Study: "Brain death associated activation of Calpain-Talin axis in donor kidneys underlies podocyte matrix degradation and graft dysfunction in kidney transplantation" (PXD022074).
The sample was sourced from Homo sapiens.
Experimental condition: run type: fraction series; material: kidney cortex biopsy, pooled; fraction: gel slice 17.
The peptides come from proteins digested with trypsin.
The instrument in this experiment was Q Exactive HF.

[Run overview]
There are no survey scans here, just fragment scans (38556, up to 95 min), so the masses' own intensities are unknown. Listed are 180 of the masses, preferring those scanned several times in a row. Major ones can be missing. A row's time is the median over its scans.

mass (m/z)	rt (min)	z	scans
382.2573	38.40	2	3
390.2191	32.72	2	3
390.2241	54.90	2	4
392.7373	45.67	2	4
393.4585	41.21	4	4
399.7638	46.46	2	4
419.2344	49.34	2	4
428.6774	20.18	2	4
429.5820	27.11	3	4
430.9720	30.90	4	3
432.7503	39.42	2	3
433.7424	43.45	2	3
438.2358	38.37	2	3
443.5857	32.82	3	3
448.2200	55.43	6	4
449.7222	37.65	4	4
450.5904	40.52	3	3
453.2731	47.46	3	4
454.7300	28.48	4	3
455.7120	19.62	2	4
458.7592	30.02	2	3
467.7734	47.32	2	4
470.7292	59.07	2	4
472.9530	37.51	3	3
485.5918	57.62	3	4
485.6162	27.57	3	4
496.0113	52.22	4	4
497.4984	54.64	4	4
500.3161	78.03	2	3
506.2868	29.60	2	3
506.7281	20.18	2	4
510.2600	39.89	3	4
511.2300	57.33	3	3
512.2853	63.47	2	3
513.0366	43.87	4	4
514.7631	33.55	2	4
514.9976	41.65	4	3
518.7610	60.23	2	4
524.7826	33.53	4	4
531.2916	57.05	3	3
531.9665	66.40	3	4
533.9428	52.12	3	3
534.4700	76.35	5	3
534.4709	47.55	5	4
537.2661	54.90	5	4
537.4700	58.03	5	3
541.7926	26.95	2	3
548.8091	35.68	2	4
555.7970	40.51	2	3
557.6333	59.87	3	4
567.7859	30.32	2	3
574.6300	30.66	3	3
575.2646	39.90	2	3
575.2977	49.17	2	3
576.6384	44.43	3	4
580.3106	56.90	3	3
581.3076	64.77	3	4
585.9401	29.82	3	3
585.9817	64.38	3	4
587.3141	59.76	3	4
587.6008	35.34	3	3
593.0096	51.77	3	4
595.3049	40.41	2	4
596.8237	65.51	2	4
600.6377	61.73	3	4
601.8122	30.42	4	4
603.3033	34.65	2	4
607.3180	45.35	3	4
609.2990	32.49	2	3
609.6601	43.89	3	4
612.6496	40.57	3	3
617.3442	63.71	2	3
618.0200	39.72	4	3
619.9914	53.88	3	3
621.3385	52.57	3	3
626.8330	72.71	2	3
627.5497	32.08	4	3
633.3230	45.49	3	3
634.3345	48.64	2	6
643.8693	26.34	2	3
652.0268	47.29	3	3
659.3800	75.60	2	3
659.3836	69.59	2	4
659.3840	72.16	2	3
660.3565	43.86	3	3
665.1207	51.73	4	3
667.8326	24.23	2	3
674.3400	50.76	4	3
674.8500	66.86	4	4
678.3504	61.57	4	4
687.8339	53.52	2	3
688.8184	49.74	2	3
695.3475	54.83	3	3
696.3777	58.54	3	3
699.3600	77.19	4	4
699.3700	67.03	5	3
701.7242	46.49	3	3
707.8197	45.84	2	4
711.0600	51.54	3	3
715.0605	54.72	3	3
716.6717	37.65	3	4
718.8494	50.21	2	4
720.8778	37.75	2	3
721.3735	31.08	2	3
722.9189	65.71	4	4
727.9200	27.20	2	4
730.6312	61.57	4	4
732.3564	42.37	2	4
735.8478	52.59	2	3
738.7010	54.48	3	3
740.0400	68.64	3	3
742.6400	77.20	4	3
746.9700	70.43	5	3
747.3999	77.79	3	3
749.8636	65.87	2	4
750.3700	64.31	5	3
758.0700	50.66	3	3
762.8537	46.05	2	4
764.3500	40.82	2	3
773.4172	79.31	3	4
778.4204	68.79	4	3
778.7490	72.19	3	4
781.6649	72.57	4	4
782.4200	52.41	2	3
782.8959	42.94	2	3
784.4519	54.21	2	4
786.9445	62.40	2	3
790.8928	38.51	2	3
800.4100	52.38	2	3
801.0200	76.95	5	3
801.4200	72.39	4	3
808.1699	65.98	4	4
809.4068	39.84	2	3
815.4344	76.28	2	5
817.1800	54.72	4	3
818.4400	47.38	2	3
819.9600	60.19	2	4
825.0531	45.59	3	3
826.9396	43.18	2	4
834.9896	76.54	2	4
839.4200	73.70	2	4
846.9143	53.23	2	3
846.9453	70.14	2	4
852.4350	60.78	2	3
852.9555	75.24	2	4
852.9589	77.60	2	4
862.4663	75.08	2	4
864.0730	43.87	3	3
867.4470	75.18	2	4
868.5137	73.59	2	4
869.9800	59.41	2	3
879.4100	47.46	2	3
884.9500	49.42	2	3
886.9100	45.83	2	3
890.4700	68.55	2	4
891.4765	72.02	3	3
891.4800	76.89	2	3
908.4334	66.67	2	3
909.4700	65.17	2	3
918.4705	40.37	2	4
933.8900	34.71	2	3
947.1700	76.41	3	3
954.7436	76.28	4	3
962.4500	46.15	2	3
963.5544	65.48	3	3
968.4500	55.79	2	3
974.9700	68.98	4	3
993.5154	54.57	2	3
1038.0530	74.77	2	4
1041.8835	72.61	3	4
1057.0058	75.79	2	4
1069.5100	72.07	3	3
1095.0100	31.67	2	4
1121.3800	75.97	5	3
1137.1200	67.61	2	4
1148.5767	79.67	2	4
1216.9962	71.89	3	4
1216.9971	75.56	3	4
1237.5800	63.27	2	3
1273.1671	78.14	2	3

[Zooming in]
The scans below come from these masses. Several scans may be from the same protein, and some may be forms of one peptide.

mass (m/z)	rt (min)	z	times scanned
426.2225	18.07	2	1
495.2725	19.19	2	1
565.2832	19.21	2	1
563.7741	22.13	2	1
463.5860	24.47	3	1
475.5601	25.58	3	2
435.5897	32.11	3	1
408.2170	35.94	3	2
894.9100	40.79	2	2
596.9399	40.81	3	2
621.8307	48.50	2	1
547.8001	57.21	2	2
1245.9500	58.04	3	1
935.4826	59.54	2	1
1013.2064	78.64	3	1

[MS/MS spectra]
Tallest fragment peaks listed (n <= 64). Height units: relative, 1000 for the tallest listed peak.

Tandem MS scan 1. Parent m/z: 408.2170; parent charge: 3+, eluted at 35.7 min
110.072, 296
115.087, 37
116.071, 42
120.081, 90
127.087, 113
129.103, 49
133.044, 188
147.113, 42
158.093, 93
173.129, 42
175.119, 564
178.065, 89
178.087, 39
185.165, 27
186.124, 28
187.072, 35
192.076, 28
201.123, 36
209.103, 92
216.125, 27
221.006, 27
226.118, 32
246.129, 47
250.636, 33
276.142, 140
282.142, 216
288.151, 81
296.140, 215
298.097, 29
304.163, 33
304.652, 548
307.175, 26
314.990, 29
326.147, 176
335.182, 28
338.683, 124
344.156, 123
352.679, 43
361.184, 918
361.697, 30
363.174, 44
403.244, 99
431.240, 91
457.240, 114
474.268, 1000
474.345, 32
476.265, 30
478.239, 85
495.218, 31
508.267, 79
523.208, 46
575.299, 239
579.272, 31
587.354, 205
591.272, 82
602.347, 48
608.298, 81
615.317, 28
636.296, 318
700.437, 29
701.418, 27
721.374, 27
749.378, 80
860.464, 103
Fragment annotation: 175.119 is y1 +R; 304.163 is y2 +E; 361.184 is y3 +G; 474.268 is y4 +L; 587.354 is y5 +L; 700.437 is y6 +L; 860.464 is y7 +C(+57.02); 226.118 is b3 +GPA; 363.174 is b4 +H; 523.208 is b5 +C(+57.02); 636.296 is b6 +L; 749.378 is b7 +L; 158.093 is y1-NH3; 344.156 is y3-NH3; 457.240 is y4-NH3; 127.087 is a2; 335.182 is a4; 495.218 is a5; 608.298 is a6; 187.072 is int(GE); 209.103 is int(AH); 298.097 is int(HC(+57.02)); 579.272 is int(PAHC(+57.02)L); 110.072 is immonium H; 133.044 is immonium C(cam)
Call: GPAHC(+57.02)LLLGER (prob. 99%)
From: Nicotinate-nucleotide pyrophosphorylase [carboxylating] (QPRT, Q15274)

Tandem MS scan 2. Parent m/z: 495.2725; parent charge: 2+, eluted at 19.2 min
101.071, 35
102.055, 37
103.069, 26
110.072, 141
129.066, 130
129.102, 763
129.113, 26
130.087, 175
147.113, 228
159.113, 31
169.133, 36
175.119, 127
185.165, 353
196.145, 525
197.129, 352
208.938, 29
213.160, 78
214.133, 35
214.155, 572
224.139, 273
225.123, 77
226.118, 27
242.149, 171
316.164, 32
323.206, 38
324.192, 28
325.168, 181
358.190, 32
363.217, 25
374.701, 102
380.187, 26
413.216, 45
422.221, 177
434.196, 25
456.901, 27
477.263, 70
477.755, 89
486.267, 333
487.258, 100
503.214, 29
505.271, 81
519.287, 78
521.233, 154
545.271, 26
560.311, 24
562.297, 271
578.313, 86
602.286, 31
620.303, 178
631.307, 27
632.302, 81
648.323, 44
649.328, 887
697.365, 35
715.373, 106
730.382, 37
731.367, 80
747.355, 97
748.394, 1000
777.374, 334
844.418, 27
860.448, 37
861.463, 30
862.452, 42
Fragment annotation: 147.113 is y1 +K; 505.271 is y4 +SRD; 562.297 is y5 +G; 649.328 is y6 +S; 325.168 is y6^2; 748.394 is y7 +V; 374.701 is y7^2; 242.149 is b2 +QI; 422.221 is b8^2; 129.102 is y1-H2O; 130.087 is y1-NH3; 487.258 is y4-H2O; 545.271 is y5-NH3; 632.302 is y6-NH3; 316.164 is y6-H2O^2; 730.382 is y7-H2O; 731.367 is y7-NH3; 224.139 is b2-H2O; 225.123 is b2-NH3; 323.206 is b3-H2O; 324.192 is b3-NH3; 413.216 is b8-H2O^2; 101.071 is a1; 214.155 is a2; 486.267 is p-H2O^2; 185.165 is int(IV-CO); 213.160 is int(IV); 129.113 is immonium R
Call: QIVSGSRDK (prob. 99%)
From: Small ribosomal subunit protein RACK1 (RACK1, P63244)

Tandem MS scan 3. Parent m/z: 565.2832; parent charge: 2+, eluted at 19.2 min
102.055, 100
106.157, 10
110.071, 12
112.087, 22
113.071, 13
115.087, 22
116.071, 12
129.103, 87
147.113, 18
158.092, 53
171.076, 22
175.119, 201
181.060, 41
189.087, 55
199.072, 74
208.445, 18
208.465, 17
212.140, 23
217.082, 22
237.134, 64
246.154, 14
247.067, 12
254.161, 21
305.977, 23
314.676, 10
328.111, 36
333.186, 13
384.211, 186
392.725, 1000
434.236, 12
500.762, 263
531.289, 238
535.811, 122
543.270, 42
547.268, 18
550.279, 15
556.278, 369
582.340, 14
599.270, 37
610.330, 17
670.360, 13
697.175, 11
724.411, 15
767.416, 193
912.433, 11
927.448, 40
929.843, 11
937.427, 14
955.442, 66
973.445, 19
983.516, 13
Fragment annotation: 175.119 is y1 +R; 246.154 is y2 +A; 333.186 is y3 +S; 434.236 is y4 +T; 531.289 is y5 +P; 392.725 is y7^2 +PR; 500.762 is y9^2 +SE; 217.082 is b2 +ES; 599.270 is b5 +EPR; 955.442 is b9; 158.092 is y1-NH3; 670.360 is y6-NH3; 767.416 is y7-NH3; 384.211 is y7-NH3^2; 199.072 is b2-H2O; 328.111 is b3-H2O; 937.427 is b9-H2O; 102.055 is a1; 189.087 is a2; 927.448 is a9; 556.278 is p-H2O^2; 254.161 is int(PR); 610.330 is int(PRPTSA); 112.087 is immonium R-NH3
Call: ESEPRPTSAR (prob. 99%)
From: Enoyl-CoA hydratase domain-containing protein 3, mitochondrial (ECHDC3, Q96DC8)

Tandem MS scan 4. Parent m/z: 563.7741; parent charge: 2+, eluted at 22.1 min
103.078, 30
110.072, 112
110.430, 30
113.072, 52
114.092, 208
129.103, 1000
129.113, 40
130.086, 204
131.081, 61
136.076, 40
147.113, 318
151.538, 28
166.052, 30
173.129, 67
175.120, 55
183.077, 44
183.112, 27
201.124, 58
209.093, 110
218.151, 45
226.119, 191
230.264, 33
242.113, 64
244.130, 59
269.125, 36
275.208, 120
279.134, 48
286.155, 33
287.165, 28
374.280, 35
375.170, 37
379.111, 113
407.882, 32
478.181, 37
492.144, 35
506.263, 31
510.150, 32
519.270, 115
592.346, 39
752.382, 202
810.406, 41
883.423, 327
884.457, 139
Fragment annotation: 147.113 is y1 +K; 275.208 is y2 +K; 374.280 is y3 +V; 592.346 is y5 +SM; 752.382 is y6 +C(+57.02); 883.423 is y7 +M; 506.263 is y8^2 +K; 244.130 is b2 +DK; 375.170 is b3 +M; 129.103 is y1-H2O; 130.086 is y1-NH3; 226.119 is b2-H2O; 379.111 is int(MC(+57.02)S); 478.181 is int(C(+57.02)SMV); 510.150 is int(MC(+57.02)SM)
Call: DKMC(+57.02)SMVKK (prob. 99%)
From: Small ribosomal subunit protein eS1 (RPS3A, P61247)

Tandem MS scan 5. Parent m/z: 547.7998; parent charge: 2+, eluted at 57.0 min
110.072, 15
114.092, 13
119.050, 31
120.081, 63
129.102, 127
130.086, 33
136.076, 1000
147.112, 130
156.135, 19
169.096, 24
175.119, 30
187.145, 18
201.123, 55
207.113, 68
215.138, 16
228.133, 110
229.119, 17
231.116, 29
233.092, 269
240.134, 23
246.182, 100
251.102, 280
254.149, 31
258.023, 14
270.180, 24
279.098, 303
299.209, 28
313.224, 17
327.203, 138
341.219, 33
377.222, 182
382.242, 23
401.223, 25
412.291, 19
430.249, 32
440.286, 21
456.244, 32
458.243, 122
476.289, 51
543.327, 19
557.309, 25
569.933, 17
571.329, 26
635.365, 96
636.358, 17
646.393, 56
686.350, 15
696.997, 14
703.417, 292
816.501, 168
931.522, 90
Fragment annotation: 147.112 is y1 +K; 246.182 is y2 +V; 377.222 is y3 +M; 476.289 is y4 +V; 646.393 is y6 +GL; 703.417 is y7 +G; 816.501 is y8 +L; 931.522 is y9 +D; 279.098 is b2 +YD; 129.102 is y1-H2O; 130.086 is y1-NH3; 251.102 is a2; 201.123 is int(DL-CO); 228.133 is int(LGG); 229.119 is int(DL); 231.116 is int(VM); 270.180 is int(GLV); 327.203 is int(GGLV); 341.219 is int(LGGL); 401.223 is int(GLVM); 136.076 is immonium Y
Call: YDLGGLVMVK (prob. 99%)
From: Nicotinate-nucleotide pyrophosphorylase [carboxylating] (QPRT, Q15274)

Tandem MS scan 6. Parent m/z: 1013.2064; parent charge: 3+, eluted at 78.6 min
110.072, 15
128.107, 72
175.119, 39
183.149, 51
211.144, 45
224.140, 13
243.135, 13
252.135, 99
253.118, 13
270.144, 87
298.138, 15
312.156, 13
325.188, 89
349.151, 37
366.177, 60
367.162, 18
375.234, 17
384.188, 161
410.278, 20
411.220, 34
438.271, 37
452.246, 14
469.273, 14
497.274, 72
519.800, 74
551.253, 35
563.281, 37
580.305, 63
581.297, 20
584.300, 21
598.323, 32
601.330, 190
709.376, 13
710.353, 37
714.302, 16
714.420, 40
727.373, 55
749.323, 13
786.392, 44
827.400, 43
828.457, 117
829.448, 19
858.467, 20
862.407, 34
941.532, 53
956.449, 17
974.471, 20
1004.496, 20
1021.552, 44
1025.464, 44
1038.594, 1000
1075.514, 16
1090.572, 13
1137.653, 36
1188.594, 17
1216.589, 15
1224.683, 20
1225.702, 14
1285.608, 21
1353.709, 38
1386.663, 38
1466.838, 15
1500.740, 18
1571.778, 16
Fragment annotation: 175.119 is y1 +R; 375.234 is y3 +SL; 601.330 is y5 +PE; 714.420 is y6 +L; 828.457 is y7 +N; 941.532 is y8 +L; 1038.594 is y9 +P; 519.800 is y9^2; 1137.653 is y10 +V; 1224.683 is y11 +S; 1466.838 is y13 +LE; 1090.572 is y19^2; 270.144 is b2 +(+42.01)-LN; 384.188 is b3 +N; 497.274 is b4 +L; 598.323 is b5 +T; 858.467 is b7 +FL; 1021.552 is b8 +Y; 1500.740 is b12; 1571.778 is b13 +A; 786.392 is b13^2; 584.300 is y5-NH3; 252.135 is b2-H2O; 253.118 is b2-NH3; 366.177 is b3-H2O; 367.162 is b3-NH3; 580.305 is b5-H2O; 581.297 is b5-NH3; 727.373 is b6-H2O; 1004.496 is b8-NH3; 128.107 is a1; 469.273 is a4; 183.149 is int(PL-CO); 211.144 is int(PL); 243.135 is int(LE); 325.188 is int(PLN); 438.271 is int(PLNL); 110.072 is immonium H
Call: (+42.01)-LNNLTFLYLDHNALESVPLNLPESLR (prob. 85%); alternatively none of these (prob. 15%)
From: Mimecan (OGN, P20774)

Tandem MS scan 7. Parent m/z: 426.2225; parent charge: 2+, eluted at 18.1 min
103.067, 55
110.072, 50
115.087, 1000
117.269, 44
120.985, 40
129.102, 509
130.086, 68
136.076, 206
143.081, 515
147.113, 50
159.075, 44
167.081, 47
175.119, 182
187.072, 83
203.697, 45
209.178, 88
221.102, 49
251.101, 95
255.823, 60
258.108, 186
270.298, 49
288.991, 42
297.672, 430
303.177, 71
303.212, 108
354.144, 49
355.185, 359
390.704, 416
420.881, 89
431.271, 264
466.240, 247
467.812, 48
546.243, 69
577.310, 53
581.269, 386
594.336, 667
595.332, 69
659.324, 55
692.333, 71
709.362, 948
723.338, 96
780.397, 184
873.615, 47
Fragment annotation: 147.113 is y1 +K; 303.212 is y2 +R; 431.271 is y3 +Q; 594.336 is y4 +Y; 297.672 is y4^2; 709.362 is y5 +D; 355.185 is y5^2; 780.397 is y6 +A; 390.704 is y6^2; 143.081 is b2 +AA; 258.108 is b3 +D; 129.102 is y1-H2O; 130.086 is y1-NH3; 577.310 is y4-NH3; 692.333 is y5-NH3; 115.087 is a2; 159.075 is int(AD-CO); 187.072 is int(AD); 136.076 is immonium Y
Call: AADYQRK (prob. 99%)
From: Syntaxin-7 (STX7, O15400)

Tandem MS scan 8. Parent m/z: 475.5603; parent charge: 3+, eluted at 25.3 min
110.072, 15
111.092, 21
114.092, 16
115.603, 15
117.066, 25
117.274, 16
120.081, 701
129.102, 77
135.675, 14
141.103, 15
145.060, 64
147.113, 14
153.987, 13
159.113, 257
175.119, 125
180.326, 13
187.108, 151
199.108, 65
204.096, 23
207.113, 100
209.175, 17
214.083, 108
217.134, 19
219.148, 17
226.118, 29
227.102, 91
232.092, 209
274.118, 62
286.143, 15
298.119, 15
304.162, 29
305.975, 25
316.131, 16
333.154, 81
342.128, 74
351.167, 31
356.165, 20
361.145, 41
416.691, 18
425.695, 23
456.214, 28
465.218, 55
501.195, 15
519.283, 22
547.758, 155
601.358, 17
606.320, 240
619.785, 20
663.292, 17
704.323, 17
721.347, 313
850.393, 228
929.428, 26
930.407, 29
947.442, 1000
Fragment annotation: 175.119 is y1 +R; 304.162 is y2 +E; 519.283 is y4 +SK; 606.320 is y5 +S; 721.347 is y6 +D; 850.393 is y7 +E; 425.695 is y7^2; 947.442 is y8 +P; 547.758 is y9^2 +F; 619.785 is y11^2 +GS; 663.292 is y12^2 +S; 187.108 is b2 +VS; 704.323 is b7; 416.691 is y7-H2O^2; 929.428 is y8-H2O; 930.407 is y8-NH3; 465.218 is y8-H2O^2; 226.118 is b3-H2O; 159.113 is a2; 117.066 is int(SG-CO); 145.060 is int(SG); 199.108 is int(PE-CO); 214.083 is int(SGS-H2O); 227.102 is int(PE); 232.092 is int(SGS); 342.128 is int(PED); 120.081 is immonium F
Call: VSGSFPEDSSKER (prob. 99%)
From: Syntaxin-7 (STX7, O15400)

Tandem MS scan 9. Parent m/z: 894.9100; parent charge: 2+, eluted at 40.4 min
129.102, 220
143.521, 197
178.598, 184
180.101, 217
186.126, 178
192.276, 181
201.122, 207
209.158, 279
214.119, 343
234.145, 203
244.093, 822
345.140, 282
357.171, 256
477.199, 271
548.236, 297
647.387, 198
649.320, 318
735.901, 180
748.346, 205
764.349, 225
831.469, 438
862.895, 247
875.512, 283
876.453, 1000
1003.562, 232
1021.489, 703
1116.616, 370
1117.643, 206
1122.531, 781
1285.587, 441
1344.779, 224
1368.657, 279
Fragment annotation: 649.320 is y4; 764.349 is y5 +D; 1021.489 is y8 +GTV; 1122.531 is y9 +T; 1285.587 is y10 +Y; 244.093 is b3 +GAD; 357.171 is b4 +I; 129.102 is y1-H2O
Call: GADIM(+15.99)YTGTVDC(+57.02)WRK (prob. 99%)
From: ADP/ATP translocase 3 (SLC25A6, P12236) (or a close relative)

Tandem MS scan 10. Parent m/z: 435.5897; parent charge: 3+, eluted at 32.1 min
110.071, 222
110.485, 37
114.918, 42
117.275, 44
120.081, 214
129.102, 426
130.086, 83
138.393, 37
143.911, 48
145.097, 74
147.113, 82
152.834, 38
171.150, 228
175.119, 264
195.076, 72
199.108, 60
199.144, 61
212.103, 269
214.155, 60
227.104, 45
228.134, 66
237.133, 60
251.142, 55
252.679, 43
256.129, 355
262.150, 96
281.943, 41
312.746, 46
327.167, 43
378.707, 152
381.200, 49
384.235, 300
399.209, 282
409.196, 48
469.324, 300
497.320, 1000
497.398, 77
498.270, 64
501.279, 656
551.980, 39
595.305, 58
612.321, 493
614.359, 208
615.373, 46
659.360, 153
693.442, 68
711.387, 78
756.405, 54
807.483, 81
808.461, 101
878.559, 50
Fragment annotation: 175.119 is y1 +R; 262.150 is y2 +S; 399.209 is y3 +H; 612.321 is y5 +NV; 711.387 is y6 +V; 384.235 is b3 +RLN; 497.320 is b4 +L; 693.442 is b6 +PV; 807.483 is b7 +N; 381.200 is y3-H2O; 469.324 is a4; 228.134 is int(LN); 237.133 is int(VH); 110.071 is immonium H
Call: RLNLPVNVHSR (prob. 99%)
From: Deoxyribonuclease TATDN3 (TATDN3, Q17R31)

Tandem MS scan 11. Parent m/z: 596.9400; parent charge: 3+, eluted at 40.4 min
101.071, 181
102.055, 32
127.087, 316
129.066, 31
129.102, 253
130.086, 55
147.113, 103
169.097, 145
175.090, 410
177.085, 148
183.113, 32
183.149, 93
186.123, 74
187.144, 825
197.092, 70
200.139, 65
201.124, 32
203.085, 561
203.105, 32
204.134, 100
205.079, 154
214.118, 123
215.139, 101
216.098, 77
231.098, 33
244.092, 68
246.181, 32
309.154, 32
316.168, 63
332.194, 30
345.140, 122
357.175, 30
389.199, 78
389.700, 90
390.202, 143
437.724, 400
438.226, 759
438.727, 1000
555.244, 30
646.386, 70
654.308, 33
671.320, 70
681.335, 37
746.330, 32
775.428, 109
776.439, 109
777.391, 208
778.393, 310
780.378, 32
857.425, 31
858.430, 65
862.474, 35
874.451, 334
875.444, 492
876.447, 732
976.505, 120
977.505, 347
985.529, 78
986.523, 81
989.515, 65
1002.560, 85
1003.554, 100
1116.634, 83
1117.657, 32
Fragment annotation: 147.113 is y1 +K; 129.066 is b2 +GA; 244.092 is b3 +D; 357.175 is b4 +I; 129.102 is y1-H2O; 130.086 is y1-NH3; 746.330 is y5-H2O; 101.071 is a2; 216.098 is a3
Call: GADIM(+15.99)YTGTVDC(+57.02)WRK (prob. 90%)
From: ADP/ATP translocase 3 (SLC25A6, P12236) (or a close relative)

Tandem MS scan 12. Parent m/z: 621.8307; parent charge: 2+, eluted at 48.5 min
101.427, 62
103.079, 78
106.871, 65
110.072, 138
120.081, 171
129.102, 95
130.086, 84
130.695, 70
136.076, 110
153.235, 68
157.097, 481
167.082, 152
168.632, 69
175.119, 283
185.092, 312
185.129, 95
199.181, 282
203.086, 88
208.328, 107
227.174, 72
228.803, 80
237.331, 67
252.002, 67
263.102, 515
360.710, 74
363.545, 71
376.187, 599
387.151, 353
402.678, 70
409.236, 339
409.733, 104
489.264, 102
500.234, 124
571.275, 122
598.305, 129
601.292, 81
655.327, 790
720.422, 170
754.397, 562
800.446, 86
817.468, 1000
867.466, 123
Fragment annotation: 175.119 is y1 +R; 598.305 is y6; 655.327 is y7 +G; 754.397 is y8 +V; 867.466 is y9 +L; 263.102 is b2 +(+42.01)-YG; 376.187 is b3 +L; 489.264 is b4 +L; 110.072 is immonium H; 136.076 is immonium Y
Call: (+42.01)-YGLLVGGAASHR (prob. 80%); alternatively none of these (prob. 20%)
From: Nicotinate-nucleotide pyrophosphorylase [carboxylating] (QPRT, Q15274), if the peptide is right

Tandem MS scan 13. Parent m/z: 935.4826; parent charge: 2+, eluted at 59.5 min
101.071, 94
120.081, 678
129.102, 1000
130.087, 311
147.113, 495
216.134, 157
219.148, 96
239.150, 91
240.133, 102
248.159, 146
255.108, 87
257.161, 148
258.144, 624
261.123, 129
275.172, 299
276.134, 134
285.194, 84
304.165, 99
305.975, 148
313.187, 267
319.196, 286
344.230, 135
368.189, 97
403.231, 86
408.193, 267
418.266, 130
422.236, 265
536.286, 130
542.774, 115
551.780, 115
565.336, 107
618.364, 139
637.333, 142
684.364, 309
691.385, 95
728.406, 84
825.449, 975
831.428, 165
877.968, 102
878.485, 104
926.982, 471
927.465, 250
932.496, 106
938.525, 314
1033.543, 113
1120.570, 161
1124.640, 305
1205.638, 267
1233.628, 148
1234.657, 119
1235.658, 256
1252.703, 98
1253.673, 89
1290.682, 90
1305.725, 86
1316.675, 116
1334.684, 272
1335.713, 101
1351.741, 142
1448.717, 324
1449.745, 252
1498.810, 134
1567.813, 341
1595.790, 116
Fragment annotation: 147.113 is y1 +K; 275.172 is y2 +Q; 422.236 is y3 +F; 536.286 is y4 +N; 637.333 is y5 +T; 877.968 is y15^2; 684.364 is b6; 831.428 is b7 +F; 932.496 is b8 +T; 1033.543 is b9 +T; 1120.570 is b10 +S; 1233.628 is b11 +L; 1334.684 is b12 +T; 1448.717 is b13 +N; 1595.790 is b14 +F; 129.102 is y1-H2O; 130.087 is y1-NH3; 257.161 is y2-H2O; 258.144 is y2-NH3; 255.108 is b2-NH3; 368.189 is b3-NH3; 551.780 is b10-H2O^2; 1316.675 is b12-H2O; 1567.813 is a14; 926.982 is p-NH3^2; 276.134 is int(FQ); 101.071 is immonium Q; 120.081 is immonium F
Call: DRLVAEFTTSLTNFQK (prob. 90%)
From: Syntaxin-7 (STX7, O15400)
Looks chimeric with: SKGVFVQSVLPYFVATK, 2+, precursor 935.53. Ions: 216.134 is b2; 248.159 is y2; 319.196 is y3; 418.266 is y4; 565.336 is y5; 825.449 is y7; 938.525 is y8

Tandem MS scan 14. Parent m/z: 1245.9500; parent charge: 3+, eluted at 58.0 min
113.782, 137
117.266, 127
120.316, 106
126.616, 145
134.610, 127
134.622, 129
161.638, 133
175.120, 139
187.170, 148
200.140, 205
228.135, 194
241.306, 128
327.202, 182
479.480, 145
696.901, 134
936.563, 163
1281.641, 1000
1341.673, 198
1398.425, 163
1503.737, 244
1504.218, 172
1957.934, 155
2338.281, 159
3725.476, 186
Fragment annotation: 175.120 is y1 +R; 936.563 is y7; 1281.641 is y21^2; 1503.737 is y25^2; 228.135 is b2 +NL; 327.202 is b3 +V; 200.140 is a2
Call: NLVSWESQTQPQVQVQDEEITEDDLRLIHER at M+1 (prob. 60%); alternatively none of these (prob. 40%)
From: Syntaxin-7 (STX7, O15400), if the peptide is right

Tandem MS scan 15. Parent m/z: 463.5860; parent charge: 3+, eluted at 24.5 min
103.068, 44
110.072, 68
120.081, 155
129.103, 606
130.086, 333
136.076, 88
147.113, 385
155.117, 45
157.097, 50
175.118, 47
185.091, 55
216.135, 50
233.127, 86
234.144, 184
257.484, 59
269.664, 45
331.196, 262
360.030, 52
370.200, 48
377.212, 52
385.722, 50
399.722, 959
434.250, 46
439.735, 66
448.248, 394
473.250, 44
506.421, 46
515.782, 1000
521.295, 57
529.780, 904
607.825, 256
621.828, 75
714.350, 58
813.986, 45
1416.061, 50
Fragment annotation: 147.113 is y1 +K; 234.144 is y2 +S; 331.196 is y3 +P; 269.664 is b4^2; 399.722 is b6^2 +PY; 448.248 is b7^2 +P; 529.780 is b8^2 +Y; 621.828 is b10^2 +PS; 129.103 is y1-H2O; 130.086 is y1-NH3; 216.135 is y2-H2O; 157.097 is y3-H2O^2; 607.825 is y10-H2O^2; 521.295 is b4-NH3; 439.735 is b7-NH3^2; 185.091 is int(PS); 136.076 is immonium Y
Call: RRPQPYPYPSK (prob. 99%)
From: Thioredoxin-related transmembrane protein 1 (TMX1, Q9H3N1)

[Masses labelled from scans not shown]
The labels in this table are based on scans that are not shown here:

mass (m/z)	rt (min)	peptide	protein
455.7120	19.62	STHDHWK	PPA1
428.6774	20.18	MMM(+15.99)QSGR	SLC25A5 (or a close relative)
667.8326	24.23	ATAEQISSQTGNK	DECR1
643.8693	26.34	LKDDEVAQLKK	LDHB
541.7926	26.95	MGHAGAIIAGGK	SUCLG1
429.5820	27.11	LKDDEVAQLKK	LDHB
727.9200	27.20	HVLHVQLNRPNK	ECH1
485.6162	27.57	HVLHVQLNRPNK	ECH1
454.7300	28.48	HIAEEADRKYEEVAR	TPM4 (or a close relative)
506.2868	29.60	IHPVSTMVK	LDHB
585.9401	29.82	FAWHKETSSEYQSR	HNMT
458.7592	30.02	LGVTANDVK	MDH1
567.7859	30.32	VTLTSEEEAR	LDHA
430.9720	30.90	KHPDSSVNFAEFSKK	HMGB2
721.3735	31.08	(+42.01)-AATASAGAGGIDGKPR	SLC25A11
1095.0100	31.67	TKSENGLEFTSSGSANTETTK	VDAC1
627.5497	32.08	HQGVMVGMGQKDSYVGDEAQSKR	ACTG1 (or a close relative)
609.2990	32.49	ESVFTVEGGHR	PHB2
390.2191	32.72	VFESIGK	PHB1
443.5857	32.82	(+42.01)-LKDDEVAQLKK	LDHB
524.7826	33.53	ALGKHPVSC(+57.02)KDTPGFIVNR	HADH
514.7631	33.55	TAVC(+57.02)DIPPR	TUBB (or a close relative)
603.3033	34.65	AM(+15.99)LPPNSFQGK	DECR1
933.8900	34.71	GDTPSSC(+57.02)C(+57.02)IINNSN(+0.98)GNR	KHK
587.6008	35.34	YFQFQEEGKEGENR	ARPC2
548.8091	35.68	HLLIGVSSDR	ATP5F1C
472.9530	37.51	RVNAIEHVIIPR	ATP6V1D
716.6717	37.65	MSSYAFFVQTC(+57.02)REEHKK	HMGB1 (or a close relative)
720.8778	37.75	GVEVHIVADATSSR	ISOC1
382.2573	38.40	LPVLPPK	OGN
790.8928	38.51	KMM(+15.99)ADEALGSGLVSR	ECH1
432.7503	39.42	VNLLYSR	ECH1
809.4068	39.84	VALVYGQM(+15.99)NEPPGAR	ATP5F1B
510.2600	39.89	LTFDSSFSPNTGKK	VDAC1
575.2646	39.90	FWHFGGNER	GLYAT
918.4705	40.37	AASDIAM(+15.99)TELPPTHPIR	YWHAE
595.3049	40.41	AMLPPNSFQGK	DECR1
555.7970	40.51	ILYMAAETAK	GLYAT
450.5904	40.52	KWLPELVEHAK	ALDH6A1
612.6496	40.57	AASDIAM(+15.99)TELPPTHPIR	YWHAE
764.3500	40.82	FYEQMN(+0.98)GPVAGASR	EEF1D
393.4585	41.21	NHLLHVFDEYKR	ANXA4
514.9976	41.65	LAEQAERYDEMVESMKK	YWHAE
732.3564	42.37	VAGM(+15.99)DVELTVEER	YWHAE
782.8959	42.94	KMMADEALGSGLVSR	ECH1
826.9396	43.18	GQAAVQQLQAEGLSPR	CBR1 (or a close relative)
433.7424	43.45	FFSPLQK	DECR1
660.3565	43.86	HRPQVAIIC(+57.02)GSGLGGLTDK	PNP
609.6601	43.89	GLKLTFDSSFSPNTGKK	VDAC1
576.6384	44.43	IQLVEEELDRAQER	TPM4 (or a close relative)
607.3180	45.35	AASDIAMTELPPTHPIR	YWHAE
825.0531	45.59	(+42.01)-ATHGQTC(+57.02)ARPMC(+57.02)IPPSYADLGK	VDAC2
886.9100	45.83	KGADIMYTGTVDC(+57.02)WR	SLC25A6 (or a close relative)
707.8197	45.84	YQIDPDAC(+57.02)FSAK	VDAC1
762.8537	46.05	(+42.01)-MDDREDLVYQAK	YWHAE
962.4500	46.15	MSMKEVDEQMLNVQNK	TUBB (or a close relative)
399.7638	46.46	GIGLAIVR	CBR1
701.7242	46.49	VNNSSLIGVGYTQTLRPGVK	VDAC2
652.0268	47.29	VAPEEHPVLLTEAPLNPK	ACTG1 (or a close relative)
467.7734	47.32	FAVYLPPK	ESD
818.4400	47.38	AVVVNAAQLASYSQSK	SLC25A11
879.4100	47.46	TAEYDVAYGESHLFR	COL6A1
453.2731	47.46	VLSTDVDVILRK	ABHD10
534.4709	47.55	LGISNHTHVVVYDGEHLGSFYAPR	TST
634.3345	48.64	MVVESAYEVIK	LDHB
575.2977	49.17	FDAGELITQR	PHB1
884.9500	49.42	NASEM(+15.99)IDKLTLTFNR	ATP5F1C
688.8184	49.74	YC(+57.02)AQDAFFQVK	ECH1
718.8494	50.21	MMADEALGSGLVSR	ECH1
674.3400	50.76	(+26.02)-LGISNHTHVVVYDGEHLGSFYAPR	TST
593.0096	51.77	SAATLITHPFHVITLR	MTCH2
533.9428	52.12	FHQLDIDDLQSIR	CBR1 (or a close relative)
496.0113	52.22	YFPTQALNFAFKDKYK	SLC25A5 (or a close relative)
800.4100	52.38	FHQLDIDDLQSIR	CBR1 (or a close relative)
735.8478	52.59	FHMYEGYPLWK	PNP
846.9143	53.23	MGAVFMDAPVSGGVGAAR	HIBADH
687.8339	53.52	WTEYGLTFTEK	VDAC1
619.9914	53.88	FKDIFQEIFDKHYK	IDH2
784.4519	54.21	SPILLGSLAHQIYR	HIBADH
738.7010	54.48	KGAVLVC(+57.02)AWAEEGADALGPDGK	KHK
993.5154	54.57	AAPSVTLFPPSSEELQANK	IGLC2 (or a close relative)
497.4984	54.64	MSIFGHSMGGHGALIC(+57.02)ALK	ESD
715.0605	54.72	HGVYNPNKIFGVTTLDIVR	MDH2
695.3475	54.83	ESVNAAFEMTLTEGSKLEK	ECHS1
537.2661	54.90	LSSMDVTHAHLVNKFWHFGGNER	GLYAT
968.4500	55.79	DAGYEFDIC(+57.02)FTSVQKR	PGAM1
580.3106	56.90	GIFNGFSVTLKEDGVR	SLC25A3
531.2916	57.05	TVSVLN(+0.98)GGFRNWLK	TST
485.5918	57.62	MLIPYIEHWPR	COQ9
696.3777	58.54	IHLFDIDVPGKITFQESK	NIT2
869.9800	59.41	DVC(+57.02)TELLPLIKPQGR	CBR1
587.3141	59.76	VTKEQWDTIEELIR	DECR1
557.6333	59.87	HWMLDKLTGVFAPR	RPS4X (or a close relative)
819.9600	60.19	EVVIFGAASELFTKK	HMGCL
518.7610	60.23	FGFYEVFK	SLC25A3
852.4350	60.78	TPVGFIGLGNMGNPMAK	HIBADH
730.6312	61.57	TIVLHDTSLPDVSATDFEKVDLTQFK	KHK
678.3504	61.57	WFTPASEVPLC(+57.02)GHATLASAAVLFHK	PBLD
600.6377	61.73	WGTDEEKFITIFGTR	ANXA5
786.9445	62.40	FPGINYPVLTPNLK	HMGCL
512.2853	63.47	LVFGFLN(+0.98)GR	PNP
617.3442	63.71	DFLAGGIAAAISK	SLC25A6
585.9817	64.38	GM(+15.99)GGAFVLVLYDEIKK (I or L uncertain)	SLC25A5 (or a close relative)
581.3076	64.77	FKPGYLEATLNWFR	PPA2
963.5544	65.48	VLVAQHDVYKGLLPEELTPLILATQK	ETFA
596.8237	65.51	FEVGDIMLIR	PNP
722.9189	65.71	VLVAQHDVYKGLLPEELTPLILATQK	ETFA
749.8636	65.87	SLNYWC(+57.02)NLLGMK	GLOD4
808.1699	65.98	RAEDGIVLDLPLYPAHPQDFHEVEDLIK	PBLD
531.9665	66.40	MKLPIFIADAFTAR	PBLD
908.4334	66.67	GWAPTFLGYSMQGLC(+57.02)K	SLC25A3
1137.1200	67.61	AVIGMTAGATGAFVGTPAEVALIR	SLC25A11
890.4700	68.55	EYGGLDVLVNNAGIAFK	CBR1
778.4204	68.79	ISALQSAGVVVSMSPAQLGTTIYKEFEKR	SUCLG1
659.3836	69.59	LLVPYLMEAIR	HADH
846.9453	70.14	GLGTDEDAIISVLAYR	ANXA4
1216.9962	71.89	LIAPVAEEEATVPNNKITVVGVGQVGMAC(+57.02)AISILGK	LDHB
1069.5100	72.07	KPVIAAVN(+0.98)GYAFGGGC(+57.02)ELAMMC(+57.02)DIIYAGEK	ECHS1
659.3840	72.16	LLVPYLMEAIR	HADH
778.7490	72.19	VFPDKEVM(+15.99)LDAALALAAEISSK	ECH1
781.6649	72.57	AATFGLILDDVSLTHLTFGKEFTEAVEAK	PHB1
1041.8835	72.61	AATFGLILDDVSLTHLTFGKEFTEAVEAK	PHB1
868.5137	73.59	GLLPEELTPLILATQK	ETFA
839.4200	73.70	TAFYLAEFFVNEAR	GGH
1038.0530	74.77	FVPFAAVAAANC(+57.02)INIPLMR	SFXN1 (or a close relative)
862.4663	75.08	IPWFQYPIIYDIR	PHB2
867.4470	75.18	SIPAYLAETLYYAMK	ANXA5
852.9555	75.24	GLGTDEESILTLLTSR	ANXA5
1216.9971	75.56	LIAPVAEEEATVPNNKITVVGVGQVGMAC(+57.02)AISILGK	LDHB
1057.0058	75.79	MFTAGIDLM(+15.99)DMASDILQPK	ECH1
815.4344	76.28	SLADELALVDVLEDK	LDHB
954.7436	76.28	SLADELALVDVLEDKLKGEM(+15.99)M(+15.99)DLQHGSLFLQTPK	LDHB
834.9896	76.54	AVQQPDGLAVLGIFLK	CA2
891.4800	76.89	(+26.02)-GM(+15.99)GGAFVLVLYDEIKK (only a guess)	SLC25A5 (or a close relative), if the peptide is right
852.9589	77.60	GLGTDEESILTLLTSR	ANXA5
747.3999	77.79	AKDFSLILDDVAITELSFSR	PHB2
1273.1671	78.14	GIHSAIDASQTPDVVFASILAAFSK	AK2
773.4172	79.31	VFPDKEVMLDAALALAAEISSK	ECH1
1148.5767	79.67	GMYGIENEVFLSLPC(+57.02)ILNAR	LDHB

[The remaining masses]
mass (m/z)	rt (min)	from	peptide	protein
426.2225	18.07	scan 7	AADYQRK	STX7
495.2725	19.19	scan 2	QIVSGSRDK	RACK1
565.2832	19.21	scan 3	ESEPRPTSAR	ECHDC3
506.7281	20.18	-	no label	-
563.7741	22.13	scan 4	DKMC(+57.02)SMVKK	RPS3A
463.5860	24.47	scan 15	RRPQPYPYPSK	TMX1
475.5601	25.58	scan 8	VSGSFPEDSSKER	STX7
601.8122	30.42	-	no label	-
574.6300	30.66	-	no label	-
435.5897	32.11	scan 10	RLNLPVNVHSR	TATDN3
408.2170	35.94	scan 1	GPAHC(+57.02)LLLGER	QPRT
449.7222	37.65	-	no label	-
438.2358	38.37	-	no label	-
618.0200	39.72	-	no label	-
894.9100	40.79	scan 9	GADIM(+15.99)YTGTVDC(+57.02)WRK	SLC25A6 (or a close relative)
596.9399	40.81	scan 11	GADIM(+15.99)YTGTVDC(+57.02)WRK	SLC25A6 (or a close relative)
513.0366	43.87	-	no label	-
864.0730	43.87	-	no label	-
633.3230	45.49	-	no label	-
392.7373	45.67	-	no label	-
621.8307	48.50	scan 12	(+42.01)-YGLLVGGAASHR (uncertain)	QPRT, if the peptide is right
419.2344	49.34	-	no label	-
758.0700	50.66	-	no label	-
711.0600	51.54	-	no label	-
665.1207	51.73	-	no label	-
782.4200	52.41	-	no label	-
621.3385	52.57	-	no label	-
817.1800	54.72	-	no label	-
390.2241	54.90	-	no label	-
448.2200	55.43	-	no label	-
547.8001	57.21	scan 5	YDLGGLVMVK	QPRT
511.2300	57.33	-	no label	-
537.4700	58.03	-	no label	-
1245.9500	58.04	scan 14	NLVSWESQTQPQVQVQDEEITEDDLRLIHER at M+1 (uncertain)	STX7, if the peptide is right
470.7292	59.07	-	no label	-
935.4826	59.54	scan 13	DRLVAEFTTSLTNFQK	STX7
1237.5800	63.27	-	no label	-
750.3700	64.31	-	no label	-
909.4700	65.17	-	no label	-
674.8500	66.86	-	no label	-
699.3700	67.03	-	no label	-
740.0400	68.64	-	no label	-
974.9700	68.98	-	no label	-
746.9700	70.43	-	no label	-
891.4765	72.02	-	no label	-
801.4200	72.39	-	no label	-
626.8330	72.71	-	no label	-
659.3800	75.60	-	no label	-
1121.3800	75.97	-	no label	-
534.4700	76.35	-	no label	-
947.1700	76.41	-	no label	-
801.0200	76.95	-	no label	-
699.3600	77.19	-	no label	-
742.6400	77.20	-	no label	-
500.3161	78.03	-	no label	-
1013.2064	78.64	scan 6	(+42.01)-LNNLTFLYLDHNALESVPLNLPESLR	OGN

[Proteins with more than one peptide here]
- Scans 1 and 5: 2 peptides of Nicotinate-nucleotide pyrophosphorylase [carboxylating] (QPRT, Q15274). These scans cover residues 92-102 and 162-171 of its 297 residues. Scan 12 may belong here too.
- Scans 7, 8 and 13: 3 peptides of Syntaxin-7 (STX7, O15400). These scans cover residues 91-106, 128-140 and 227-233 of its 261 residues. Scan 14 may belong here too.